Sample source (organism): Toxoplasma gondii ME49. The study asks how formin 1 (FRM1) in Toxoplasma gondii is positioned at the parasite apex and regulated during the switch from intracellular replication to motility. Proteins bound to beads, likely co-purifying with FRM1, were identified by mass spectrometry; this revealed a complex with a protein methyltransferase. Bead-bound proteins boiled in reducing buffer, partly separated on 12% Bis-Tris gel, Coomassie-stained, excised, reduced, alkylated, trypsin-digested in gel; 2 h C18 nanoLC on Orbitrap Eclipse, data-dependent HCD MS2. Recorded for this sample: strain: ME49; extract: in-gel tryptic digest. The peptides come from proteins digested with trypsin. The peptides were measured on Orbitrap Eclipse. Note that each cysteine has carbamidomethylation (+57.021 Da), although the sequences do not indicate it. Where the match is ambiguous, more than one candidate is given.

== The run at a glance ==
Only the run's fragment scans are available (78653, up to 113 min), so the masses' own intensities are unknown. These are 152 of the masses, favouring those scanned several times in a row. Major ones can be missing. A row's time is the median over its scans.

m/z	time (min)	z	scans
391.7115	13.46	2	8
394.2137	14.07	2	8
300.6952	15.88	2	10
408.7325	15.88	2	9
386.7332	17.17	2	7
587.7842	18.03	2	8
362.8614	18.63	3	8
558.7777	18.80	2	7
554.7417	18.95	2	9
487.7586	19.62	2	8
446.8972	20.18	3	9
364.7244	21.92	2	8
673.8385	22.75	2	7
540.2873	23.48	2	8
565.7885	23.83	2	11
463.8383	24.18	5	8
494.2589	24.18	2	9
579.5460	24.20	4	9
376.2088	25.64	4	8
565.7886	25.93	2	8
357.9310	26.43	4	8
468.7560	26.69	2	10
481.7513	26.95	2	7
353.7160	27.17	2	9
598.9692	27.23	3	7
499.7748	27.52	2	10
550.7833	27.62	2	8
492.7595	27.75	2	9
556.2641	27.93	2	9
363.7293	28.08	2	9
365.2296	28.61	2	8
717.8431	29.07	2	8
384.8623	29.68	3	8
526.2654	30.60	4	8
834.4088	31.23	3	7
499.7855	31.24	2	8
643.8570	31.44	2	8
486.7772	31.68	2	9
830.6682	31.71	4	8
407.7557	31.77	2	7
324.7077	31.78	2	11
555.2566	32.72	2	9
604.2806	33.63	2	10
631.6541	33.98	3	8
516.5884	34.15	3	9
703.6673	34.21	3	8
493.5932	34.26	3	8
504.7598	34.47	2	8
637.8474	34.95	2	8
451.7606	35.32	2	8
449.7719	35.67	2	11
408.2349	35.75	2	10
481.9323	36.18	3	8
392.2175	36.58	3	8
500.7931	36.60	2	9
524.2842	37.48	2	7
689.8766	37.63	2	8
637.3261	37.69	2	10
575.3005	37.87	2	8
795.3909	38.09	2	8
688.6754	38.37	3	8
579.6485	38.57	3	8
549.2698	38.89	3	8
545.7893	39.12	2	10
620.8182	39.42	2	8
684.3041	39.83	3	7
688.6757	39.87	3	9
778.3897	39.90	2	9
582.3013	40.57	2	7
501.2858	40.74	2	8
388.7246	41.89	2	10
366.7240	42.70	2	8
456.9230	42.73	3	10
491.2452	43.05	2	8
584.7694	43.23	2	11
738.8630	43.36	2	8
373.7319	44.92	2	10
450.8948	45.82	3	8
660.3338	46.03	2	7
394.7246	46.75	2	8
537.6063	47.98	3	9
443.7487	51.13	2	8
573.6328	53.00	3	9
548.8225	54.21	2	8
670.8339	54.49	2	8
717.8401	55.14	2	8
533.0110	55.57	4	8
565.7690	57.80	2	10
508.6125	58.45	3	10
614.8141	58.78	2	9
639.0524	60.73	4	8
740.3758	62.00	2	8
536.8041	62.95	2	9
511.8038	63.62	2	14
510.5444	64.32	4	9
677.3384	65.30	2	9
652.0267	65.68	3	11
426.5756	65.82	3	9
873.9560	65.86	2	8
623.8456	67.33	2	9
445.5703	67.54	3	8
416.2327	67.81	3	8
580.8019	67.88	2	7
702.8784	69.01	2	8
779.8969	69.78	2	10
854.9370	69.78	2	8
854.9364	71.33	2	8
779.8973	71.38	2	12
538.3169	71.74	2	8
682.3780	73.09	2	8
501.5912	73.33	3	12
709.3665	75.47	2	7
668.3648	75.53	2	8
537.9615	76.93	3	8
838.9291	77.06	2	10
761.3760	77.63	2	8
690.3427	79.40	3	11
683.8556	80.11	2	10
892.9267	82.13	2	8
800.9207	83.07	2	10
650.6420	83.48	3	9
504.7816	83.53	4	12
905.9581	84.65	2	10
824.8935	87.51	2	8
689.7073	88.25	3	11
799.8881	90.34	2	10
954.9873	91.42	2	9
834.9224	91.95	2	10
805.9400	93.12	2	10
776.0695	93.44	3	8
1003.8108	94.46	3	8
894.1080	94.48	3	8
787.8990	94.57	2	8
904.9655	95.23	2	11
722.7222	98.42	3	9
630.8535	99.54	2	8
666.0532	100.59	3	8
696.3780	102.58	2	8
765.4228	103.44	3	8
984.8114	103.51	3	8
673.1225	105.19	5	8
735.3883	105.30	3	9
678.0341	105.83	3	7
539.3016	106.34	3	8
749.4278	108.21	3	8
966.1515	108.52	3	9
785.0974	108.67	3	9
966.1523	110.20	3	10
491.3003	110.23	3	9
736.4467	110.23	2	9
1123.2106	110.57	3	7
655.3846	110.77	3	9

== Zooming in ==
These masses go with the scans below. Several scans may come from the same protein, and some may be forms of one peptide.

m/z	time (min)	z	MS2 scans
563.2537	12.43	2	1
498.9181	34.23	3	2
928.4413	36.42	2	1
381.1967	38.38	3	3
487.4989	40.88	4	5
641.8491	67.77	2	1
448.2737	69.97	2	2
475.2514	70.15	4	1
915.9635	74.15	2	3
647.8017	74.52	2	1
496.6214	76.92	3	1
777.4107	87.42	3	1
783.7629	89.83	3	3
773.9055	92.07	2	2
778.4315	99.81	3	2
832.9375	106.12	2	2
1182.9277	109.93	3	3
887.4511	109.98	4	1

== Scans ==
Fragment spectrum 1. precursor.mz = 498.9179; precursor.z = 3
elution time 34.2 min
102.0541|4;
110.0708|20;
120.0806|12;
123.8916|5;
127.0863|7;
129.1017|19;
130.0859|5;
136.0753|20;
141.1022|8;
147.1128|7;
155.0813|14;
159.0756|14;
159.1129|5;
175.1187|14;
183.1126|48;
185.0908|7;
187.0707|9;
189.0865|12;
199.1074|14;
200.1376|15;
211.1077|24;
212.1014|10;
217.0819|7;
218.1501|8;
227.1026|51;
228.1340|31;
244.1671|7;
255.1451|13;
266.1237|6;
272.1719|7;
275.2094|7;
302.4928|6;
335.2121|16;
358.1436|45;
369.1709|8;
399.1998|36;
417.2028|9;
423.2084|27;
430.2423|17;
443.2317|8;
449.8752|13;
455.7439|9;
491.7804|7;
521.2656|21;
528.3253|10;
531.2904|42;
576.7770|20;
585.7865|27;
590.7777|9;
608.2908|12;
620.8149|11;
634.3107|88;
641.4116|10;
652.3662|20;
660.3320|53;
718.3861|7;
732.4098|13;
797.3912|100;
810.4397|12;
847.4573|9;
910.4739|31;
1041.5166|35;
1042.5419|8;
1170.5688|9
Marked peaks:
- 102.0541: imm(E)
- 110.0708: imm(H)
- 159.0756: int SA
- 175.1187: y1+
- 189.0865: int TS
- 199.1074: int PE-CO
- 200.1376: a2+
- 211.1077: b2-NH3+
- 212.1014: int NP
- 227.1026: int PE
- 228.1340: b2+
- 255.1451: y2-NH3+
- 272.1719: y2+
- 358.1436: int PEM
- 399.1998: y7++
- 423.2084: y11+++
- 430.2423: y4+
- 455.7439: y8++
- 521.2656: y9++
- 531.2904: y5+
- 576.7770: b10++
- 585.7865: y10++
- 608.2908: int PEMIH
- 634.3107: y11++
- 660.3320: y6+
- 797.3912: y7+
- 910.4739: y8+
- 1041.5166: y9+
- 1170.5688: y10+
Possible peptides:
* LNPEMIHETSAPR - 0.99
Source protein: NAD/NADP octopine/nopaline dehydrogenase, alpha-helical domain-containing protein (TGME49_290200, A0A125YGZ5)

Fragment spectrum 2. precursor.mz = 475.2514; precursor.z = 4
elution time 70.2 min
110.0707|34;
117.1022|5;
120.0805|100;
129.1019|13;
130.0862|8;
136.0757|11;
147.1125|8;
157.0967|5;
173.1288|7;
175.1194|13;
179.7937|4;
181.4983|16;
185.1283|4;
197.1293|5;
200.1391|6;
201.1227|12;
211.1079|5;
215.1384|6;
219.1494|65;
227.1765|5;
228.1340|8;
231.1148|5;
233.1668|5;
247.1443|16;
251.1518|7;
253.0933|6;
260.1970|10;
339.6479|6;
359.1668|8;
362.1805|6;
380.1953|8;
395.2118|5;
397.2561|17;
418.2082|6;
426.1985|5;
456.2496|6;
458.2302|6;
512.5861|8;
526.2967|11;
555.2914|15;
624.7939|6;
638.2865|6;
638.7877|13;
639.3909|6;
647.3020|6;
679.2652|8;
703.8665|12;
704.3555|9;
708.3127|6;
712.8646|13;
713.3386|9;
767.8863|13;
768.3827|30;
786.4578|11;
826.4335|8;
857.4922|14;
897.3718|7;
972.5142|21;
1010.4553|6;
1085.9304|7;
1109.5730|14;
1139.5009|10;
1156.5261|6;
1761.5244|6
Marked peaks:
- 110.0707: imm(H)
- 120.0805: imm(F)
- 129.1019: y1-H2O+
- 130.0862: y1-NH3+
- 147.1125: y1+
- 200.1391: int VQ-CO
- 219.1494: a2+
- 228.1340: int VQ
- 247.1443: b2+
- 251.1518: int HL
- 253.0933: int HD
- 260.1970: y2+
- 362.1805: int LEH-H2O
- 380.1953: int LEH
- 397.2561: y3+
- 526.2967: y4+
- 555.2914: y9++
- 639.3909: y5+
- 703.8665: y12-H2O++
- 704.3555: y12-NH3++
- 712.8646: y12++
- 767.8863: y13-H2O++
- 768.3827: y13-NH3++
- 786.4578: y6+
- 826.4335: y14++
- 857.4922: y7+
- 972.5142: y8+
- 1109.5730: y9+
Possible peptides:
* VFVQESVHDAFLEHLK - 0.99
Source protein: Aldehyde dehydrogenase (TGME49_222160, S8FE58)

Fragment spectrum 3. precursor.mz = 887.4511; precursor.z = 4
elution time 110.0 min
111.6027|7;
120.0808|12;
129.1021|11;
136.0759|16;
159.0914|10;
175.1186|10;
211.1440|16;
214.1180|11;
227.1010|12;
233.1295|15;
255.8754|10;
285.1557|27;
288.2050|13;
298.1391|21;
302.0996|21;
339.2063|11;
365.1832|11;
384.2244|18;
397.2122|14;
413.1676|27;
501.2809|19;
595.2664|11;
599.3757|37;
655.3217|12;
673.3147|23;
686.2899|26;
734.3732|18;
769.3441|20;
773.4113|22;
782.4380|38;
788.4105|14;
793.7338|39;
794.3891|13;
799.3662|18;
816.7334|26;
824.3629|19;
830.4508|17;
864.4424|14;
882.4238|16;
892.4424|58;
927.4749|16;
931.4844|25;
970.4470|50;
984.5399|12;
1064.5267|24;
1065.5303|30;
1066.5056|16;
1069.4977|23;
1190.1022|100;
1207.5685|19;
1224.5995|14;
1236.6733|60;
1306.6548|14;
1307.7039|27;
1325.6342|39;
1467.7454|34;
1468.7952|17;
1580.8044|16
Marked peaks:
- 120.0808: imm(F)
- 129.1021: y1-H2O+
- 211.1440: int PL
- 214.1180: b2+
- 227.1010: int PE
- 285.1557: b3+
- 298.1391: int PAE
- 384.2244: b4+
- 413.1676: int DPAE
- 599.3757: y5+
- 673.3147: b7+
- 734.3732: y13++
- 793.7338: y21+++
- 927.4749: y16++
- 970.4470: b10+
- 1190.1022: y21++
- 1236.6733: y11+
- 1307.7039: y12+
- 1467.7454: y13+
- 1580.8044: y14+
Possible peptides:
* VNAVSSDPAEVVPEADLCLICAPANAHFPLLEK - 0.90
Source protein: NAD/NADP octopine/nopaline dehydrogenase, alpha-helical domain-containing protein (TGME49_290200, A0A125YGZ5)

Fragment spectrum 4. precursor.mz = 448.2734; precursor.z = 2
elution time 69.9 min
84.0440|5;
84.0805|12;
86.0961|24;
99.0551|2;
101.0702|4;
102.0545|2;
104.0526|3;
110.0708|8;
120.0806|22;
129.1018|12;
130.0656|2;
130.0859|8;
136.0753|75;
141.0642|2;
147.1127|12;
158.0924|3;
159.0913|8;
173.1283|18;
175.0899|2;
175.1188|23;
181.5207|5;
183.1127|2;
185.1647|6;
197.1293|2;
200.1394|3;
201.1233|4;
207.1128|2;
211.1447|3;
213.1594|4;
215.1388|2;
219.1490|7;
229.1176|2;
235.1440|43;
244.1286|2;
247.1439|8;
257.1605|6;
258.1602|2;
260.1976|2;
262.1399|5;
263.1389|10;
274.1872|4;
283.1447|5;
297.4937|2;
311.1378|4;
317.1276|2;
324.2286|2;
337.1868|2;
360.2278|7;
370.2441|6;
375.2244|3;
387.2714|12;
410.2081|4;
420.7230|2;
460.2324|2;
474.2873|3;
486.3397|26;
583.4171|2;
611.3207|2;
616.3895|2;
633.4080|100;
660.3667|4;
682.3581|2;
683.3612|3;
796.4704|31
Marked peaks:
- 86.0961: imm(L/I)
- 120.0806: imm(F)
- 136.0753: imm(Y)
- 158.0924: y1-NH3+
- 175.1188: y1+
- 185.1647: int VL-CO
- 213.1594: int VL
- 219.1490: int FV-CO
- 235.1440: a2+
- 247.1439: int FV
- 257.1605: y2-NH3+
- 263.1389: b2+
- 274.1872: y2+
- 283.1447: int YF-CO
- 311.1378: int YF
- 360.2278: int FVL
- 370.2441: y3-NH3+
- 387.2714: y3+
- 410.2081: b3+
- 486.3397: y4+
- 633.4080: y5+
- 796.4704: y6+
Possible peptides:
* VYFVLVR - 0.99
Source protein: Vacuolar protein sorting-associated protein 26, putative (TGME49_263500, S8F892)

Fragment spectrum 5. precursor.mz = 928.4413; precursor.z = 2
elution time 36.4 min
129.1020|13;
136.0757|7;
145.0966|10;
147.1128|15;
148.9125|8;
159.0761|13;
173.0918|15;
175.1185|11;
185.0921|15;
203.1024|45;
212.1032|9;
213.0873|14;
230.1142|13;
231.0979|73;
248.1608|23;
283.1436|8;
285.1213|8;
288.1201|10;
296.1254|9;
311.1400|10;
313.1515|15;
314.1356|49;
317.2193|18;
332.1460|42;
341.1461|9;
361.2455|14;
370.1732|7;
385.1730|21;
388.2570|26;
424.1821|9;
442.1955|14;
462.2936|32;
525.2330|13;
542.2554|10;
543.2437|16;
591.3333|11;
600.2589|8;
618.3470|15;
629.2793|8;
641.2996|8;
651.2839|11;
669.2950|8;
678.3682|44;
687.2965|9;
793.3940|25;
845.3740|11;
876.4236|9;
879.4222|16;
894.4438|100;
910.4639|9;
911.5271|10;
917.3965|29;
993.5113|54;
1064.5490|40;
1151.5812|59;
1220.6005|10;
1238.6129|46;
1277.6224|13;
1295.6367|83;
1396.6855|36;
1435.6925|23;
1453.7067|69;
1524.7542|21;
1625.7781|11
Marked peaks:
- 129.1020: y1-H2O+
- 145.0966: int TA-CO
- 147.1128: y1+
- 159.0761: int GT
- 173.0918: int TA
- 203.1024: a2+
- 212.1032: int TAG-H2O
- 213.0873: b2-H2O+
- 230.1142: int TAG
- 231.0979: b2+
- 248.1608: y2+
- 314.1356: b3-H2O+
- 332.1460: b3+
- 361.2455: y3+
- 385.1730: b4-H2O+
- 442.1955: b5-H2O+
- 462.2936: y4+
- 543.2437: b6-H2O+
- 591.3333: y5+
- 600.2589: b7-H2O+
- 678.3682: y6+
- 687.2965: b8-H2O+
- 793.3940: y7+
- 894.4438: y8+
- 993.5113: y9+
- 1064.5490: y10+
- 1151.5812: y11+
- 1220.6005: y12-H2O+
- 1238.6129: y12+
- 1277.6224: y13-H2O+
- 1295.6367: y13+
- 1396.6855: y14+
- 1435.6925: y15-H2O+
- 1453.7067: y15+
- 1524.7542: y16+
- 1625.7781: y17+
Possible peptides:
* TETAGTGSSAVTDSETLTK - 0.99
Source protein: Vacuolar protein sorting-associated protein 26, putative (TGME49_263500, S8F892)

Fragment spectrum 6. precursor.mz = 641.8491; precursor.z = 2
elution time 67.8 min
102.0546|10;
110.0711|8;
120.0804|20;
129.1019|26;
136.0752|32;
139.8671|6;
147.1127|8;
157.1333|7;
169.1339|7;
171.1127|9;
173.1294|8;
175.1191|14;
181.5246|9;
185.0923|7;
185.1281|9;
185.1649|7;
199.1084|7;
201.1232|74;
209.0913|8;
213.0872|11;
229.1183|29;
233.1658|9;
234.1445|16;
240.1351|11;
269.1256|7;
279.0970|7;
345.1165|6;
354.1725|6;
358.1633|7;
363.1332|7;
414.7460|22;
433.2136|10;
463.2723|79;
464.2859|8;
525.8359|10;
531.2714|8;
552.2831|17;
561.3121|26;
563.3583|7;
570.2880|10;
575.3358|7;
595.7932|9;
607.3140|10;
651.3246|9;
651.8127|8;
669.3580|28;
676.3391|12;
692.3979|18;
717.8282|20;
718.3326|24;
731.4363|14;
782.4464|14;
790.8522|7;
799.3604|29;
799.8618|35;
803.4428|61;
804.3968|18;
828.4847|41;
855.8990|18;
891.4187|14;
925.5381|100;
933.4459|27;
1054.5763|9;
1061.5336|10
Marked peaks:
- 102.0546: imm(E)
- 129.1019: y1-H2O+
- 147.1127: y1+
- 201.1232: a2+
- 229.1183: b2+
- 234.1445: y2+
- 358.1633: b3+
- 414.7460: y8++
- 463.2723: y9++
- 464.2859: int PPGVL
- 563.3583: int PPGVLV
- 575.3358: y5+
- 731.4363: y7+
- 803.4428: b8-H2O+
- 828.4847: y8+
- 925.5381: y9+
- 1054.5763: y10+
Possible peptides:
* DLEPPGVLVESK - 0.99
Source protein: Vacuolar protein sorting-associated protein 26, putative (TGME49_263500, S8F892)
Another precursor seems to contribute: TPNGSIVIALYDEEKEQDKGNSR [z=4] - y1+ 175.1191, b2+ 199.1084, y4+ 433.2136, y5+ 561.3121, b6+ 570.2880, b7+ 669.3580, y6+ 676.3391, b8+ 782.4464, y7+ 804.3968, y8+ 933.4459, y9+ 1061.5336

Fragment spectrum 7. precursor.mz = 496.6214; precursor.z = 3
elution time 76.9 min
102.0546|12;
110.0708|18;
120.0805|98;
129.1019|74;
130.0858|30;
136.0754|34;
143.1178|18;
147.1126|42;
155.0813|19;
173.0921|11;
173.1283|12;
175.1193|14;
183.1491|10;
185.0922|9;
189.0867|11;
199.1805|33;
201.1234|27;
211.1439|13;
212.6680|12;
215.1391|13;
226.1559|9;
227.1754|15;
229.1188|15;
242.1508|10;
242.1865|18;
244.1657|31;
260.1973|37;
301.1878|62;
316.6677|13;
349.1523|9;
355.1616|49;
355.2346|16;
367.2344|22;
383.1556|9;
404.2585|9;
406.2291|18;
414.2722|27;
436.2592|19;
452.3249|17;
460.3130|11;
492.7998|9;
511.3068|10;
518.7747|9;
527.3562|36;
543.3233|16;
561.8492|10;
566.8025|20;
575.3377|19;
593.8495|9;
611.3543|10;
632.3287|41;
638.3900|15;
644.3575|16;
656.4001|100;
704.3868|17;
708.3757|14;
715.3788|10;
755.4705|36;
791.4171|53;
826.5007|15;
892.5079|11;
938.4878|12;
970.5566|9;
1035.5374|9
Marked peaks:
- 102.0546: imm(E)
- 129.1019: y1-H2O+
- 130.0858: y1-NH3+
- 136.0754: imm(Y)
- 147.1126: y1+
- 199.1805: a2+
- 226.1559: y2-H2O+
- 227.1754: b2+
- 244.1657: y2+
- 301.1878: y3+
- 349.1523: int QYG
- 355.2346: b3+
- 414.2722: y4+
- 527.3562: y5+
- 638.3900: y6-H2O+
- 656.4001: y6+
- 715.3788: b7-H2O+
- 755.4705: y7+
- 826.5007: y8+
- 970.5566: y10+
Possible peptides:
* IIQYGSAVELIGPK - 0.99
Source protein: NAD/NADP octopine/nopaline dehydrogenase, alpha-helical domain-containing protein (TGME49_290200, A0A125YGZ5)

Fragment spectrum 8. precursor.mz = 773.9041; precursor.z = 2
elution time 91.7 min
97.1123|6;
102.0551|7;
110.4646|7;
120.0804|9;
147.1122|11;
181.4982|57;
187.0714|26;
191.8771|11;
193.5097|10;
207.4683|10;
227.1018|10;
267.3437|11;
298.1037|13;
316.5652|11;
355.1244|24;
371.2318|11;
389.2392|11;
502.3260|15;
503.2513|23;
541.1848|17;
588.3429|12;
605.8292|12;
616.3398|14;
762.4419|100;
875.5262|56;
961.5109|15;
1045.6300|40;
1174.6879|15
Marked peaks:
- 102.0551: a1+
- 147.1122: y1+
- 187.0714: b2+
- 355.1244: b4-H2O+
- 371.2318: y3-H2O+
- 389.2392: y3+
- 502.3260: y4+
- 503.2513: int PYLE
- 541.1848: b6-H2O+
- 616.3398: int PYLEI
- 762.4419: y6+
- 875.5262: y7+
- 1045.6300: y9+
- 1174.6879: y10+
Possible peptides:
* EGGEEGLLPYLEIK - 0.99
Source protein: Aldehyde dehydrogenase (TGME49_222160, S8FE58)

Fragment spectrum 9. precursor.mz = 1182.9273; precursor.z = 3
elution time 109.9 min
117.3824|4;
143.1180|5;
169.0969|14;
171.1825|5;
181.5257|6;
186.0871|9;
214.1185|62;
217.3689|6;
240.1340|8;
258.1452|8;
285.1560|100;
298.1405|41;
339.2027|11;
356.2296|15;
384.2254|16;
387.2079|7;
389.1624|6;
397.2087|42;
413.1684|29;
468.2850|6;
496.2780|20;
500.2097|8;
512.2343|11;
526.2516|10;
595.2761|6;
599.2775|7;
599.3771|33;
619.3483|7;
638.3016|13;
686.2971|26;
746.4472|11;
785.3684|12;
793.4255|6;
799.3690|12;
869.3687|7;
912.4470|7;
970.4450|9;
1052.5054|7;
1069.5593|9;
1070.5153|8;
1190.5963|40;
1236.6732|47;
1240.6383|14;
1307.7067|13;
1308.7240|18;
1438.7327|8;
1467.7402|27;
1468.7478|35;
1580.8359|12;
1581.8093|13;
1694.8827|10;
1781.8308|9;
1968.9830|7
The same neutral mass as scan 3, at another charge and at about the same time. Shared peaks include scan 3's b3+, b4+, b10+, y5+, y11+, y12+, y13+ and y14+.
Marked peaks:
- 214.1185: b2+
- 240.1340: int APA
- 258.1452: y2-H2O+
- 285.1560: b3+
- 298.1405: int PAE
- 356.2296: a4+
- 384.2254: b4+
- 387.2079: int LCL
- 397.2087: int PAEV
- 413.1684: int DPAE
- 496.2780: int PAEVV
- 526.2516: int PEADL
- 599.3771: y5+
- 638.3016: int PANAHF
- 746.4472: y6+
- 970.4450: b10+
- 1236.6732: y11+
- 1307.7067: y12+
- 1467.7402: y13+
- 1468.7478: y13+ isotope
- 1580.8359: y14+
Possible peptides:
* VNAVSSDPAEVVPEADLCLICAPANAHFPLLEK - 0.90
Source protein: NAD/NADP octopine/nopaline dehydrogenase, alpha-helical domain-containing protein (TGME49_290200, A0A125YGZ5)

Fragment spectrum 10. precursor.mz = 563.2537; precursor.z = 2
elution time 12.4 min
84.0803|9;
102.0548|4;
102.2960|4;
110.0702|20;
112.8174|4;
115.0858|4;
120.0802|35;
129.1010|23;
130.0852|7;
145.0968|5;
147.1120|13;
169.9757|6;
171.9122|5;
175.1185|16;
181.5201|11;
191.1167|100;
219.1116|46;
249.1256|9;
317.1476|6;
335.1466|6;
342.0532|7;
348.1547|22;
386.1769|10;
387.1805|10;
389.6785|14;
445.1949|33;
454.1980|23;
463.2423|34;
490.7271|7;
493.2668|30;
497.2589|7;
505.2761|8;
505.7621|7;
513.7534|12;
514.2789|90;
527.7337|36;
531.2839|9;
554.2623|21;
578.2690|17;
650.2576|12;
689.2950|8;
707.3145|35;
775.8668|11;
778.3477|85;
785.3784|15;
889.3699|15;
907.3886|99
Marked peaks:
- 84.0803: imm(K-NH3)
- 102.0548: imm(E)
- 120.0802: imm(F)
- 129.1010: y1-H2O+
- 130.0852: y1-NH3+
- 147.1120: y1+
- 191.1167: a2+
- 219.1116: b2+
- 348.1547: b3+
- 389.6785: y6++
- 445.1949: y7-H2O++
- 454.1980: y7++
- 463.2423: y3+
- 527.7337: y8++
- 578.2690: y4+
- 689.2950: y5-H2O+
- 707.3145: y5+
- 778.3477: y6+
- 907.3886: y7+
Possible peptides:
* AFEAEDCRK - 0.99
Source protein: NAD/NADP octopine/nopaline dehydrogenase, alpha-helical domain-containing protein (TGME49_290200, A0A125YGZ5)

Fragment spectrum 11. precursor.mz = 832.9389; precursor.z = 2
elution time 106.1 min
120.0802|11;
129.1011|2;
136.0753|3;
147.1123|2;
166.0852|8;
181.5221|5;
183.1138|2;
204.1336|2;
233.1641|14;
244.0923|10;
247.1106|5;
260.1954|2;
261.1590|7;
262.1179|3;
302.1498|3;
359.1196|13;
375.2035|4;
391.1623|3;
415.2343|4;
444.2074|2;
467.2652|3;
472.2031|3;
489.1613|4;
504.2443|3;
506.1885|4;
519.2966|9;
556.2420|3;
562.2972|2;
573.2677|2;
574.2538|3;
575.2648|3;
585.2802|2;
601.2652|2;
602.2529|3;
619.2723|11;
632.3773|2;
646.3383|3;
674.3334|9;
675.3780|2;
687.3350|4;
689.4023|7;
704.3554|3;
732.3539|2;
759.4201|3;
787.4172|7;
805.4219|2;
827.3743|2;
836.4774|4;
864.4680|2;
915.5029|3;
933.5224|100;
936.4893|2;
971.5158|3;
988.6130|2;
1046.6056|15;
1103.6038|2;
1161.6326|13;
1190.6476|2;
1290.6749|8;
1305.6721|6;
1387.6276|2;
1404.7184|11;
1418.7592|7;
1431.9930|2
Marked peaks:
- 120.0802: imm(F)
- 129.1011: y1-H2O+
- 147.1123: y1+
- 233.1641: a2+
- 244.0923: int NE
- 260.1954: y2+
- 261.1590: b2+
- 262.1179: int FN
- 302.1498: int PFG
- 359.1196: int NED
- 375.2035: b3+
- 391.1623: int FNE
- 415.2343: int IPFG
- 467.2652: y8++
- 472.2031: int NEDI
- 504.2443: b4+
- 506.1885: int FNED
- 519.2966: y4+
- 575.2648: int PFGLC
- 601.2652: b5-H2O+
- 602.2529: b5-NH3+
- 619.2723: b5+
- 632.3773: y5+
- 674.3334: int PFGLCV
- 689.4023: y6+
- 732.3539: b6+
- 836.4774: y7+
- 933.5224: y8+
- 1046.6056: y9+
- 1161.6326: y10+
- 1290.6749: y11+
- 1404.7184: y12+
Possible peptides:
* LFNEDIPFGLCVLK - 0.99
Source protein: NAD/NADP octopine/nopaline dehydrogenase, alpha-helical domain-containing protein (TGME49_290200, A0A125YGZ5)

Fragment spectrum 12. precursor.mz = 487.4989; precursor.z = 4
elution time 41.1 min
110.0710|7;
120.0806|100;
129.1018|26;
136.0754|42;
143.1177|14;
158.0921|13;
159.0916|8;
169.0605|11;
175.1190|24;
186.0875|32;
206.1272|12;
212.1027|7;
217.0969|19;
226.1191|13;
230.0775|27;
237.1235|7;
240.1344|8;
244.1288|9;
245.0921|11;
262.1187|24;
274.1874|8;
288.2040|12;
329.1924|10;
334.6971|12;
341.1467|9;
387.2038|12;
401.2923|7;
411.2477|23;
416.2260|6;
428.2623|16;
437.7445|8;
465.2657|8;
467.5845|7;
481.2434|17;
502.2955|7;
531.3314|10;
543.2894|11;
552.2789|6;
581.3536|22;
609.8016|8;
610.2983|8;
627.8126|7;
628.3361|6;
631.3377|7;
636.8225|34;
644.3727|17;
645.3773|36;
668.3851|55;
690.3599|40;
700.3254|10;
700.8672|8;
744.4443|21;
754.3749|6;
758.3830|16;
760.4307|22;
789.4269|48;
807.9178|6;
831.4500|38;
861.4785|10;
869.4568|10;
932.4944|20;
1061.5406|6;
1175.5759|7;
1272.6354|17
Marked peaks:
- 110.0710: imm(H)
- 120.0806: imm(F)
- 136.0754: imm(Y)
- 158.0921: y1-NH3+
- 175.1190: y1+
- 186.0875: int NA
- 206.1272: y3++
- 212.1027: int PN
- 244.1288: int DK
- 245.0921: b2-NH3+
- 262.1187: b2+
- 274.1874: y2+
- 334.6971: y6++
- 341.1467: int PNE
- 411.2477: y3+
- 416.2260: y7++
- 467.5845: y12+++
- 581.3536: y5+
- 627.8126: y11-H2O++
- 636.8225: y11++
- 668.3851: y6+
- 700.8672: y12++
- 758.3830: y13++
- 807.9178: y14++
- 831.4500: y7+
- 932.4944: y8+
- 1061.5406: y9+
- 1175.5759: y10+
- 1272.6354: y11+
Possible peptides:
* FNAVDKPNETYSGIHVR - 0.99
Source protein: Vacuolar protein sorting-associated protein 26, putative (TGME49_263500, S8F892)

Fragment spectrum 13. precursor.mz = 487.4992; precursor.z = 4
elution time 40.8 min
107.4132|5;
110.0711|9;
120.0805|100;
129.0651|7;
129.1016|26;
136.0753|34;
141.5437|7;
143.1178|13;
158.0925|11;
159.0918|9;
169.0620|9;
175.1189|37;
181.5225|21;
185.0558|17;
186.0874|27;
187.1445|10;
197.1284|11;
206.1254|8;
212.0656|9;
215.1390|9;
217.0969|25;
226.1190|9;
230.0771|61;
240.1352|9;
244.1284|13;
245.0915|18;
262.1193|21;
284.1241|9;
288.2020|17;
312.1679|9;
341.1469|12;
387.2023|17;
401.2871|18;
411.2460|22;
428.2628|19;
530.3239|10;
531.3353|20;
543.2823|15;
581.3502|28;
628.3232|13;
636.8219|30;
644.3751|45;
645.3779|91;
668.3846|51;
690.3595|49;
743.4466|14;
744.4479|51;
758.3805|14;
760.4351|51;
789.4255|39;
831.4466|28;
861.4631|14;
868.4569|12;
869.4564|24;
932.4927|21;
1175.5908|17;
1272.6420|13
The same precursor as scan 12 and at about the same time. Shared peaks include scan 12's y5+, y6+, y7+, y8+, y10+, y11+, y11++ and y13++.
Marked peaks:
- 110.0711: imm(H)
- 120.0805: imm(F)
- 136.0753: imm(Y)
- 158.0925: y1-NH3+
- 175.1189: y1+
- 206.1254: y3++
- 245.0915: b2-NH3+
- 262.1193: b2+
- 341.1469: int PNE
- 411.2460: y3+
- 581.3502: y5+
- 636.8219: y11++
- 668.3846: y6+
- 758.3805: y13++
- 831.4466: y7+
- 932.4927: y8+
- 1175.5908: y10+
- 1272.6420: y11+
Possible peptides:
* FNAVDKPNETYSGIHVR - 0.99
Source protein: Vacuolar protein sorting-associated protein 26, putative (TGME49_263500, S8F892)

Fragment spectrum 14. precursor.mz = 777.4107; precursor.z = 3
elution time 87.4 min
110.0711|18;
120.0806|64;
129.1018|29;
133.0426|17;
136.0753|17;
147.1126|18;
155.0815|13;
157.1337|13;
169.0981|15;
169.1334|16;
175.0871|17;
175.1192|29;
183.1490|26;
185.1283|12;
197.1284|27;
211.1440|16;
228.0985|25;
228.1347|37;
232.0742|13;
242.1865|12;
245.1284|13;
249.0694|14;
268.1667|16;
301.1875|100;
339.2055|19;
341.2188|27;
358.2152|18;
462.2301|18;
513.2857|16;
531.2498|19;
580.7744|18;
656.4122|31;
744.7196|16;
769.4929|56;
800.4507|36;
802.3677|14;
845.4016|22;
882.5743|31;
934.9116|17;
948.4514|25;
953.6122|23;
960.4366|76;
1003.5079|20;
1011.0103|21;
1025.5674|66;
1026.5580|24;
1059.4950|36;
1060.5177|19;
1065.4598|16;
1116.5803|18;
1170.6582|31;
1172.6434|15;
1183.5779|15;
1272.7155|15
Marked peaks:
- 120.0806: imm(F)
- 129.1018: y1-H2O+
- 133.0426: imm(C(cam))
- 147.1126: y1+
- 155.0815: int PG
- 157.1337: int AI-CO
- 169.1334: a2+
- 183.1490: int PI-CO
- 185.1283: int AI
- 197.1284: b2+
- 211.1440: int PI
- 228.1347: int LN
- 232.0742: int CA
- 242.1865: int LK
- 301.1875: y3+
- 341.2188: int ILN
- 358.2152: int PIF
- 656.4122: y6+
- 769.4929: y7+
- 845.4016: b8+
- 882.5743: y8+
- 953.6122: y9+
- 960.4366: b9+
- 1011.0103: y19++
- 1059.4950: b10+
- 1170.6582: y11+
Possible peptides:
* VPIFSDGEDVTGCAILNLKPGK - 0.99
Source protein: Vacuolar protein sorting-associated protein 26, putative (TGME49_263500, S8F892)

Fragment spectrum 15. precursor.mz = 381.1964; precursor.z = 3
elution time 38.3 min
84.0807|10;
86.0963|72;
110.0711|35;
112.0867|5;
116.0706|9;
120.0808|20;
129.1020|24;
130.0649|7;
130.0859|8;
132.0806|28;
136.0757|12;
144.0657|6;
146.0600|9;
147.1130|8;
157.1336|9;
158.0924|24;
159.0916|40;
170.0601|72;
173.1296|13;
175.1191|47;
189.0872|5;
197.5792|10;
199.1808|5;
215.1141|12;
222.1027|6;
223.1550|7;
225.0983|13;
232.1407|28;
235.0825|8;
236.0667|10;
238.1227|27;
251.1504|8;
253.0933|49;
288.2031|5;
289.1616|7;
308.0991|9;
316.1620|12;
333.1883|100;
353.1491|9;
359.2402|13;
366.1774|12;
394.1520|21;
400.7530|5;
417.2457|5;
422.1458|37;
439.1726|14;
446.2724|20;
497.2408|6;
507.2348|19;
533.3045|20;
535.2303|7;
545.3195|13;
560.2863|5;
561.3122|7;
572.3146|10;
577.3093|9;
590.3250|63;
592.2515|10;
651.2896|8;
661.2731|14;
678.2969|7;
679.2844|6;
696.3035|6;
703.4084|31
Marked peaks:
- 86.0963: imm(L/I)
- 110.0711: imm(H)
- 112.0867: imm(R-NH3)
- 158.0924: y1-NH3+
- 159.0916: imm(W)
- 175.1191: y1+
- 215.1141: y2-NH3+
- 223.1550: int HL-CO
- 225.0983: int DH-CO
- 232.1407: y2+
- 251.1504: int HL
- 253.0933: int DH
- 316.1620: y3-NH3+
- 333.1883: y3+
- 366.1774: int DHL
- 439.1726: b3+
- 446.2724: y4+
- 533.3045: y5+
- 572.3146: y6-H2O+
- 590.3250: y6+
- 678.2969: b6-H2O+
- 696.3035: b6+
- 703.4084: y7+
Possible peptides:
* WDHLGSITGR - 0.99
Source protein: NAD/NADP octopine/nopaline dehydrogenase, alpha-helical domain-containing protein (TGME49_290200, A0A125YGZ5)

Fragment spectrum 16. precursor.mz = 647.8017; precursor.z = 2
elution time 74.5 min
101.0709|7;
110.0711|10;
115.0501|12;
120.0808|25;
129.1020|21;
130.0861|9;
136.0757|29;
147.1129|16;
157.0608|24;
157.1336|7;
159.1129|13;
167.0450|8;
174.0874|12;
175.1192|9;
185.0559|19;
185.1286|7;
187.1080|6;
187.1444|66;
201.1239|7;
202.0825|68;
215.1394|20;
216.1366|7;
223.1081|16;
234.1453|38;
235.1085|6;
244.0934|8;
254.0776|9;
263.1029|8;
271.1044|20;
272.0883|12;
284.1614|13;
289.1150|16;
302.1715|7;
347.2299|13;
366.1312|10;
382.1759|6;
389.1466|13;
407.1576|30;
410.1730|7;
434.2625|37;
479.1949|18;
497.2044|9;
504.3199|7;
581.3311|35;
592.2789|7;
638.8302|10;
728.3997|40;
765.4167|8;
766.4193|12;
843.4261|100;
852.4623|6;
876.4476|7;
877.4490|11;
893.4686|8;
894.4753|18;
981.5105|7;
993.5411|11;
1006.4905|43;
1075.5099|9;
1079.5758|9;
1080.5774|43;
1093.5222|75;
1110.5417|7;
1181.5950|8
Marked peaks:
- 120.0808: imm(F)
- 129.1020: y1-H2O+
- 130.0861: y1-NH3+
- 136.0757: imm(Y)
- 147.1129: y1+
- 174.0874: a2+
- 185.0559: b2-NH3+
- 201.1239: int SI
- 202.0825: b2+
- 216.1366: y2-H2O+
- 234.1453: y2+
- 235.1085: int FS
- 263.1029: int DF
- 271.1044: b3-H2O+
- 272.0883: b3-NH3+
- 289.1150: b3+
- 347.2299: y3+
- 366.1312: int SYD
- 382.1759: int FFS
- 410.1730: int DFF
- 434.2625: y4+
- 497.2044: int DFFS
- 581.3311: y5+
- 728.3997: y6+
- 843.4261: y7+
- 1006.4905: y8+
- 1075.5099: y9-H2O+
- 1093.5222: y9+
Possible peptides:
* SNSYDFFSISK - 0.99
Source protein: Vacuolar protein sorting-associated protein 26, putative (TGME49_263500, S8F892)

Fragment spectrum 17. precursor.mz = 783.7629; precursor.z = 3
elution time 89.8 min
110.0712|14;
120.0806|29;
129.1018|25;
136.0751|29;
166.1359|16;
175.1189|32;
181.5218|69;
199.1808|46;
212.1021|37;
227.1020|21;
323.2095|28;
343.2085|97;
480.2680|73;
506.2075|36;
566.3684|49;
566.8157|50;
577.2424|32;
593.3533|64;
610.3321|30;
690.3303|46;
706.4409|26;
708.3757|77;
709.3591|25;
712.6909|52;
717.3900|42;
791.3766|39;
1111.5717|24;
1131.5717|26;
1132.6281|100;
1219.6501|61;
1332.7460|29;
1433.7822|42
Marked peaks:
- 110.0712: imm(H)
- 120.0806: imm(F)
- 175.1189: y1+
- 199.1808: a2+
- 212.1021: int PN
- 343.2085: y3+
- 480.2680: y4+
- 506.2075: int PNFM[Oxidation]
- 566.8157: y10++
- 577.2424: int PNFM[Oxidation]A
- 593.3533: y5+
- 610.3321: y11++
- 690.3303: int PNFM[Oxidation]AI
- 706.4409: y6+
- 708.3757: y19+++
- 717.3900: y13++
- 1132.6281: y10+
- 1219.6501: y11+
- 1332.7460: y12+
- 1433.7822: y13+
Possible peptides:
* LLPNFM[Oxidation]AITLSPSNQIIHPAR - 0.90
Source protein: NAD/NADP octopine/nopaline dehydrogenase, alpha-helical domain-containing protein (TGME49_290200, A0A125YGZ5)

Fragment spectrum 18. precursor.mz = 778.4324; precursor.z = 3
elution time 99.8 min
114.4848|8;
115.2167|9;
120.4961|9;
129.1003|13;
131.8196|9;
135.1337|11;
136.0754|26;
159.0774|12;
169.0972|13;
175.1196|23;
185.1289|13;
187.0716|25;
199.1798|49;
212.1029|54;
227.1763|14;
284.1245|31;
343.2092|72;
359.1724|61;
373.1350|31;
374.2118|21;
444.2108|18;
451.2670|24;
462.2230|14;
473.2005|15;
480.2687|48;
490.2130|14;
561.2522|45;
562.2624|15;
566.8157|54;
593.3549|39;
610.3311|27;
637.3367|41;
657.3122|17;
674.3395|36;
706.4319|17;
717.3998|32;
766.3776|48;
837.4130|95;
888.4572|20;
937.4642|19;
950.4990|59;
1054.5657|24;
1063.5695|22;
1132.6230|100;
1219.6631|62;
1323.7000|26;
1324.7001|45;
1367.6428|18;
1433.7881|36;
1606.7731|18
Relative to scan 17, the neutral mass is about 15.99 Da lighter. Recurring here: scan 17's y5+, y6+, y10+, y10++, y11+, y11++, y13+ and y13++.
Marked peaks:
- 175.1196: y1+
- 199.1798: a2+
- 227.1763: b2+
- 343.2092: y3+
- 359.1724: int PNF
- 480.2687: y4+
- 490.2130: int PNFM
- 561.2522: int PNFMA
- 566.8157: y10++
- 593.3549: y5+
- 610.3311: y11++
- 706.4319: y6+
- 717.3998: y13++
- 1132.6230: y10+
- 1219.6631: y11+
- 1433.7881: y13+
Possible peptides:
* LLPNFMAITLSPSNQIIHPAR - 0.90
Source protein: NAD/NADP octopine/nopaline dehydrogenase, alpha-helical domain-containing protein (TGME49_290200, A0A125YGZ5)

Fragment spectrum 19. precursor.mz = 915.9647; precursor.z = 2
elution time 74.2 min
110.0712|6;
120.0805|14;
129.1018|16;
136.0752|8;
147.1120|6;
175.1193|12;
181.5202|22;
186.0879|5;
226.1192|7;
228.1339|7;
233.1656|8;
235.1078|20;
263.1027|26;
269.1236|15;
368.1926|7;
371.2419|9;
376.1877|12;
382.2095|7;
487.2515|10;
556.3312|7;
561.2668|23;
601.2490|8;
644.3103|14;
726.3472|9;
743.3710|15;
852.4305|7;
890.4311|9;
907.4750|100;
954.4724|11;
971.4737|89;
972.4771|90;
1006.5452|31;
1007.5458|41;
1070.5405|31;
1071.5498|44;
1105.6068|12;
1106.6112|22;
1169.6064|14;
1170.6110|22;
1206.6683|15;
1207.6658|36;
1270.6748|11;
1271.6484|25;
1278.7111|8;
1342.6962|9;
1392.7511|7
Marked peaks:
- 120.0805: imm(F)
- 175.1193: y1+
- 235.1078: a2+
- 263.1027: b2+
- 269.1236: int PGN
- 368.1926: int VPGN
- 371.2419: y3+
- 376.1877: b3+
- 382.2095: int GQPV
- 561.2668: b5+
- 644.3103: b6-H2O+
- 743.3710: b7-H2O+
- 907.4750: y9-CH4SO+
- 971.4737: y9+
- 972.4771: y9+ isotope
- 1006.5452: y10-CH4SO+
- 1070.5405: y10+
- 1105.6068: y11-CH4SO+
- 1169.6064: y11+
- 1206.6683: y12-CH4SO+
Possible peptides:
* DFLNATVVPGNM[Oxidation]GQPVR - 0.99
Source protein: NAD/NADP octopine/nopaline dehydrogenase, alpha-helical domain-containing protein (TGME49_290200, A0A125YGZ5)

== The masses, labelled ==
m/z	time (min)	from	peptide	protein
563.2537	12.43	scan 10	AFEAEDCRK	NAD/NADP octopine/nopaline dehydrogenase, alpha-helical domain-containing protein (A0A125YGZ5)
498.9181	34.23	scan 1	LNPEMIHETSAPR	NAD/NADP octopine/nopaline dehydrogenase, alpha-helical domain-containing protein (A0A125YGZ5)
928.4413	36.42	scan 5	TETAGTGSSAVTDSETLTK	Vacuolar protein sorting-associated protein 26, putative (S8F892)
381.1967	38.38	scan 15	WDHLGSITGR	NAD/NADP octopine/nopaline dehydrogenase, alpha-helical domain-containing protein (A0A125YGZ5)
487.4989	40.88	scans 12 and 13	FNAVDKPNETYSGIHVR	Vacuolar protein sorting-associated protein 26, putative (S8F892)
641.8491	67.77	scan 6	DLEPPGVLVESK	Vacuolar protein sorting-associated protein 26, putative (S8F892)
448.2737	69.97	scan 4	VYFVLVR	Vacuolar protein sorting-associated protein 26, putative (S8F892)
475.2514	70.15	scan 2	VFVQESVHDAFLEHLK	Aldehyde dehydrogenase (S8FE58)
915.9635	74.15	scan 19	DFLNATVVPGNM[Oxidation]GQPVR	NAD/NADP octopine/nopaline dehydrogenase, alpha-helical domain-containing protein (A0A125YGZ5)
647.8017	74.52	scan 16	SNSYDFFSISK	Vacuolar protein sorting-associated protein 26, putative (S8F892)
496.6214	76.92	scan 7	IIQYGSAVELIGPK	NAD/NADP octopine/nopaline dehydrogenase, alpha-helical domain-containing protein (A0A125YGZ5)
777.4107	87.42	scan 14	VPIFSDGEDVTGCAILNLKPGK	Vacuolar protein sorting-associated protein 26, putative (S8F892)
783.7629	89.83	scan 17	LLPNFM[Oxidation]AITLSPSNQIIHPAR	NAD/NADP octopine/nopaline dehydrogenase, alpha-helical domain-containing protein (A0A125YGZ5)
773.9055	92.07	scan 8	EGGEEGLLPYLEIK	Aldehyde dehydrogenase (S8FE58)
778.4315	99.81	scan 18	LLPNFMAITLSPSNQIIHPAR	NAD/NADP octopine/nopaline dehydrogenase, alpha-helical domain-containing protein (A0A125YGZ5)
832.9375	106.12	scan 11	LFNEDIPFGLCVLK	NAD/NADP octopine/nopaline dehydrogenase, alpha-helical domain-containing protein (A0A125YGZ5)
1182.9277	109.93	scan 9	VNAVSSDPAEVVPEADLCLICAPANAHFPLLEK	NAD/NADP octopine/nopaline dehydrogenase, alpha-helical domain-containing protein (A0A125YGZ5)
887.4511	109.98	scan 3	VNAVSSDPAEVVPEADLCLICAPANAHFPLLEK	NAD/NADP octopine/nopaline dehydrogenase, alpha-helical domain-containing protein (A0A125YGZ5)

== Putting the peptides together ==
- Scans 1, 3, 7, 9, 10, 11, 15, 17, 18 and 19: 8 peptides of NAD/NADP octopine/nopaline dehydrogenase, alpha-helical domain-containing protein (TGME49_290200, A0A125YGZ5). These scans cover residues 70-112, 139-147, 164-194, 207-227, 341-354 and 388-400 of its 435 residues.
- Scans 2 and 8: 2 peptides of Aldehyde dehydrogenase (TGME49_222160, S8FE58). These scans cover residues 297-312 and 466-479 of its 497 residues.
- Scans 4, 5, 6, 12, 13, 14 and 16: 6 peptides of Vacuolar protein sorting-associated protein 26, putative (TGME49_263500, S8F892). These scans cover residues 107-128, 150-172, 178-194, 263-269 and 282-300 of its 368 residues.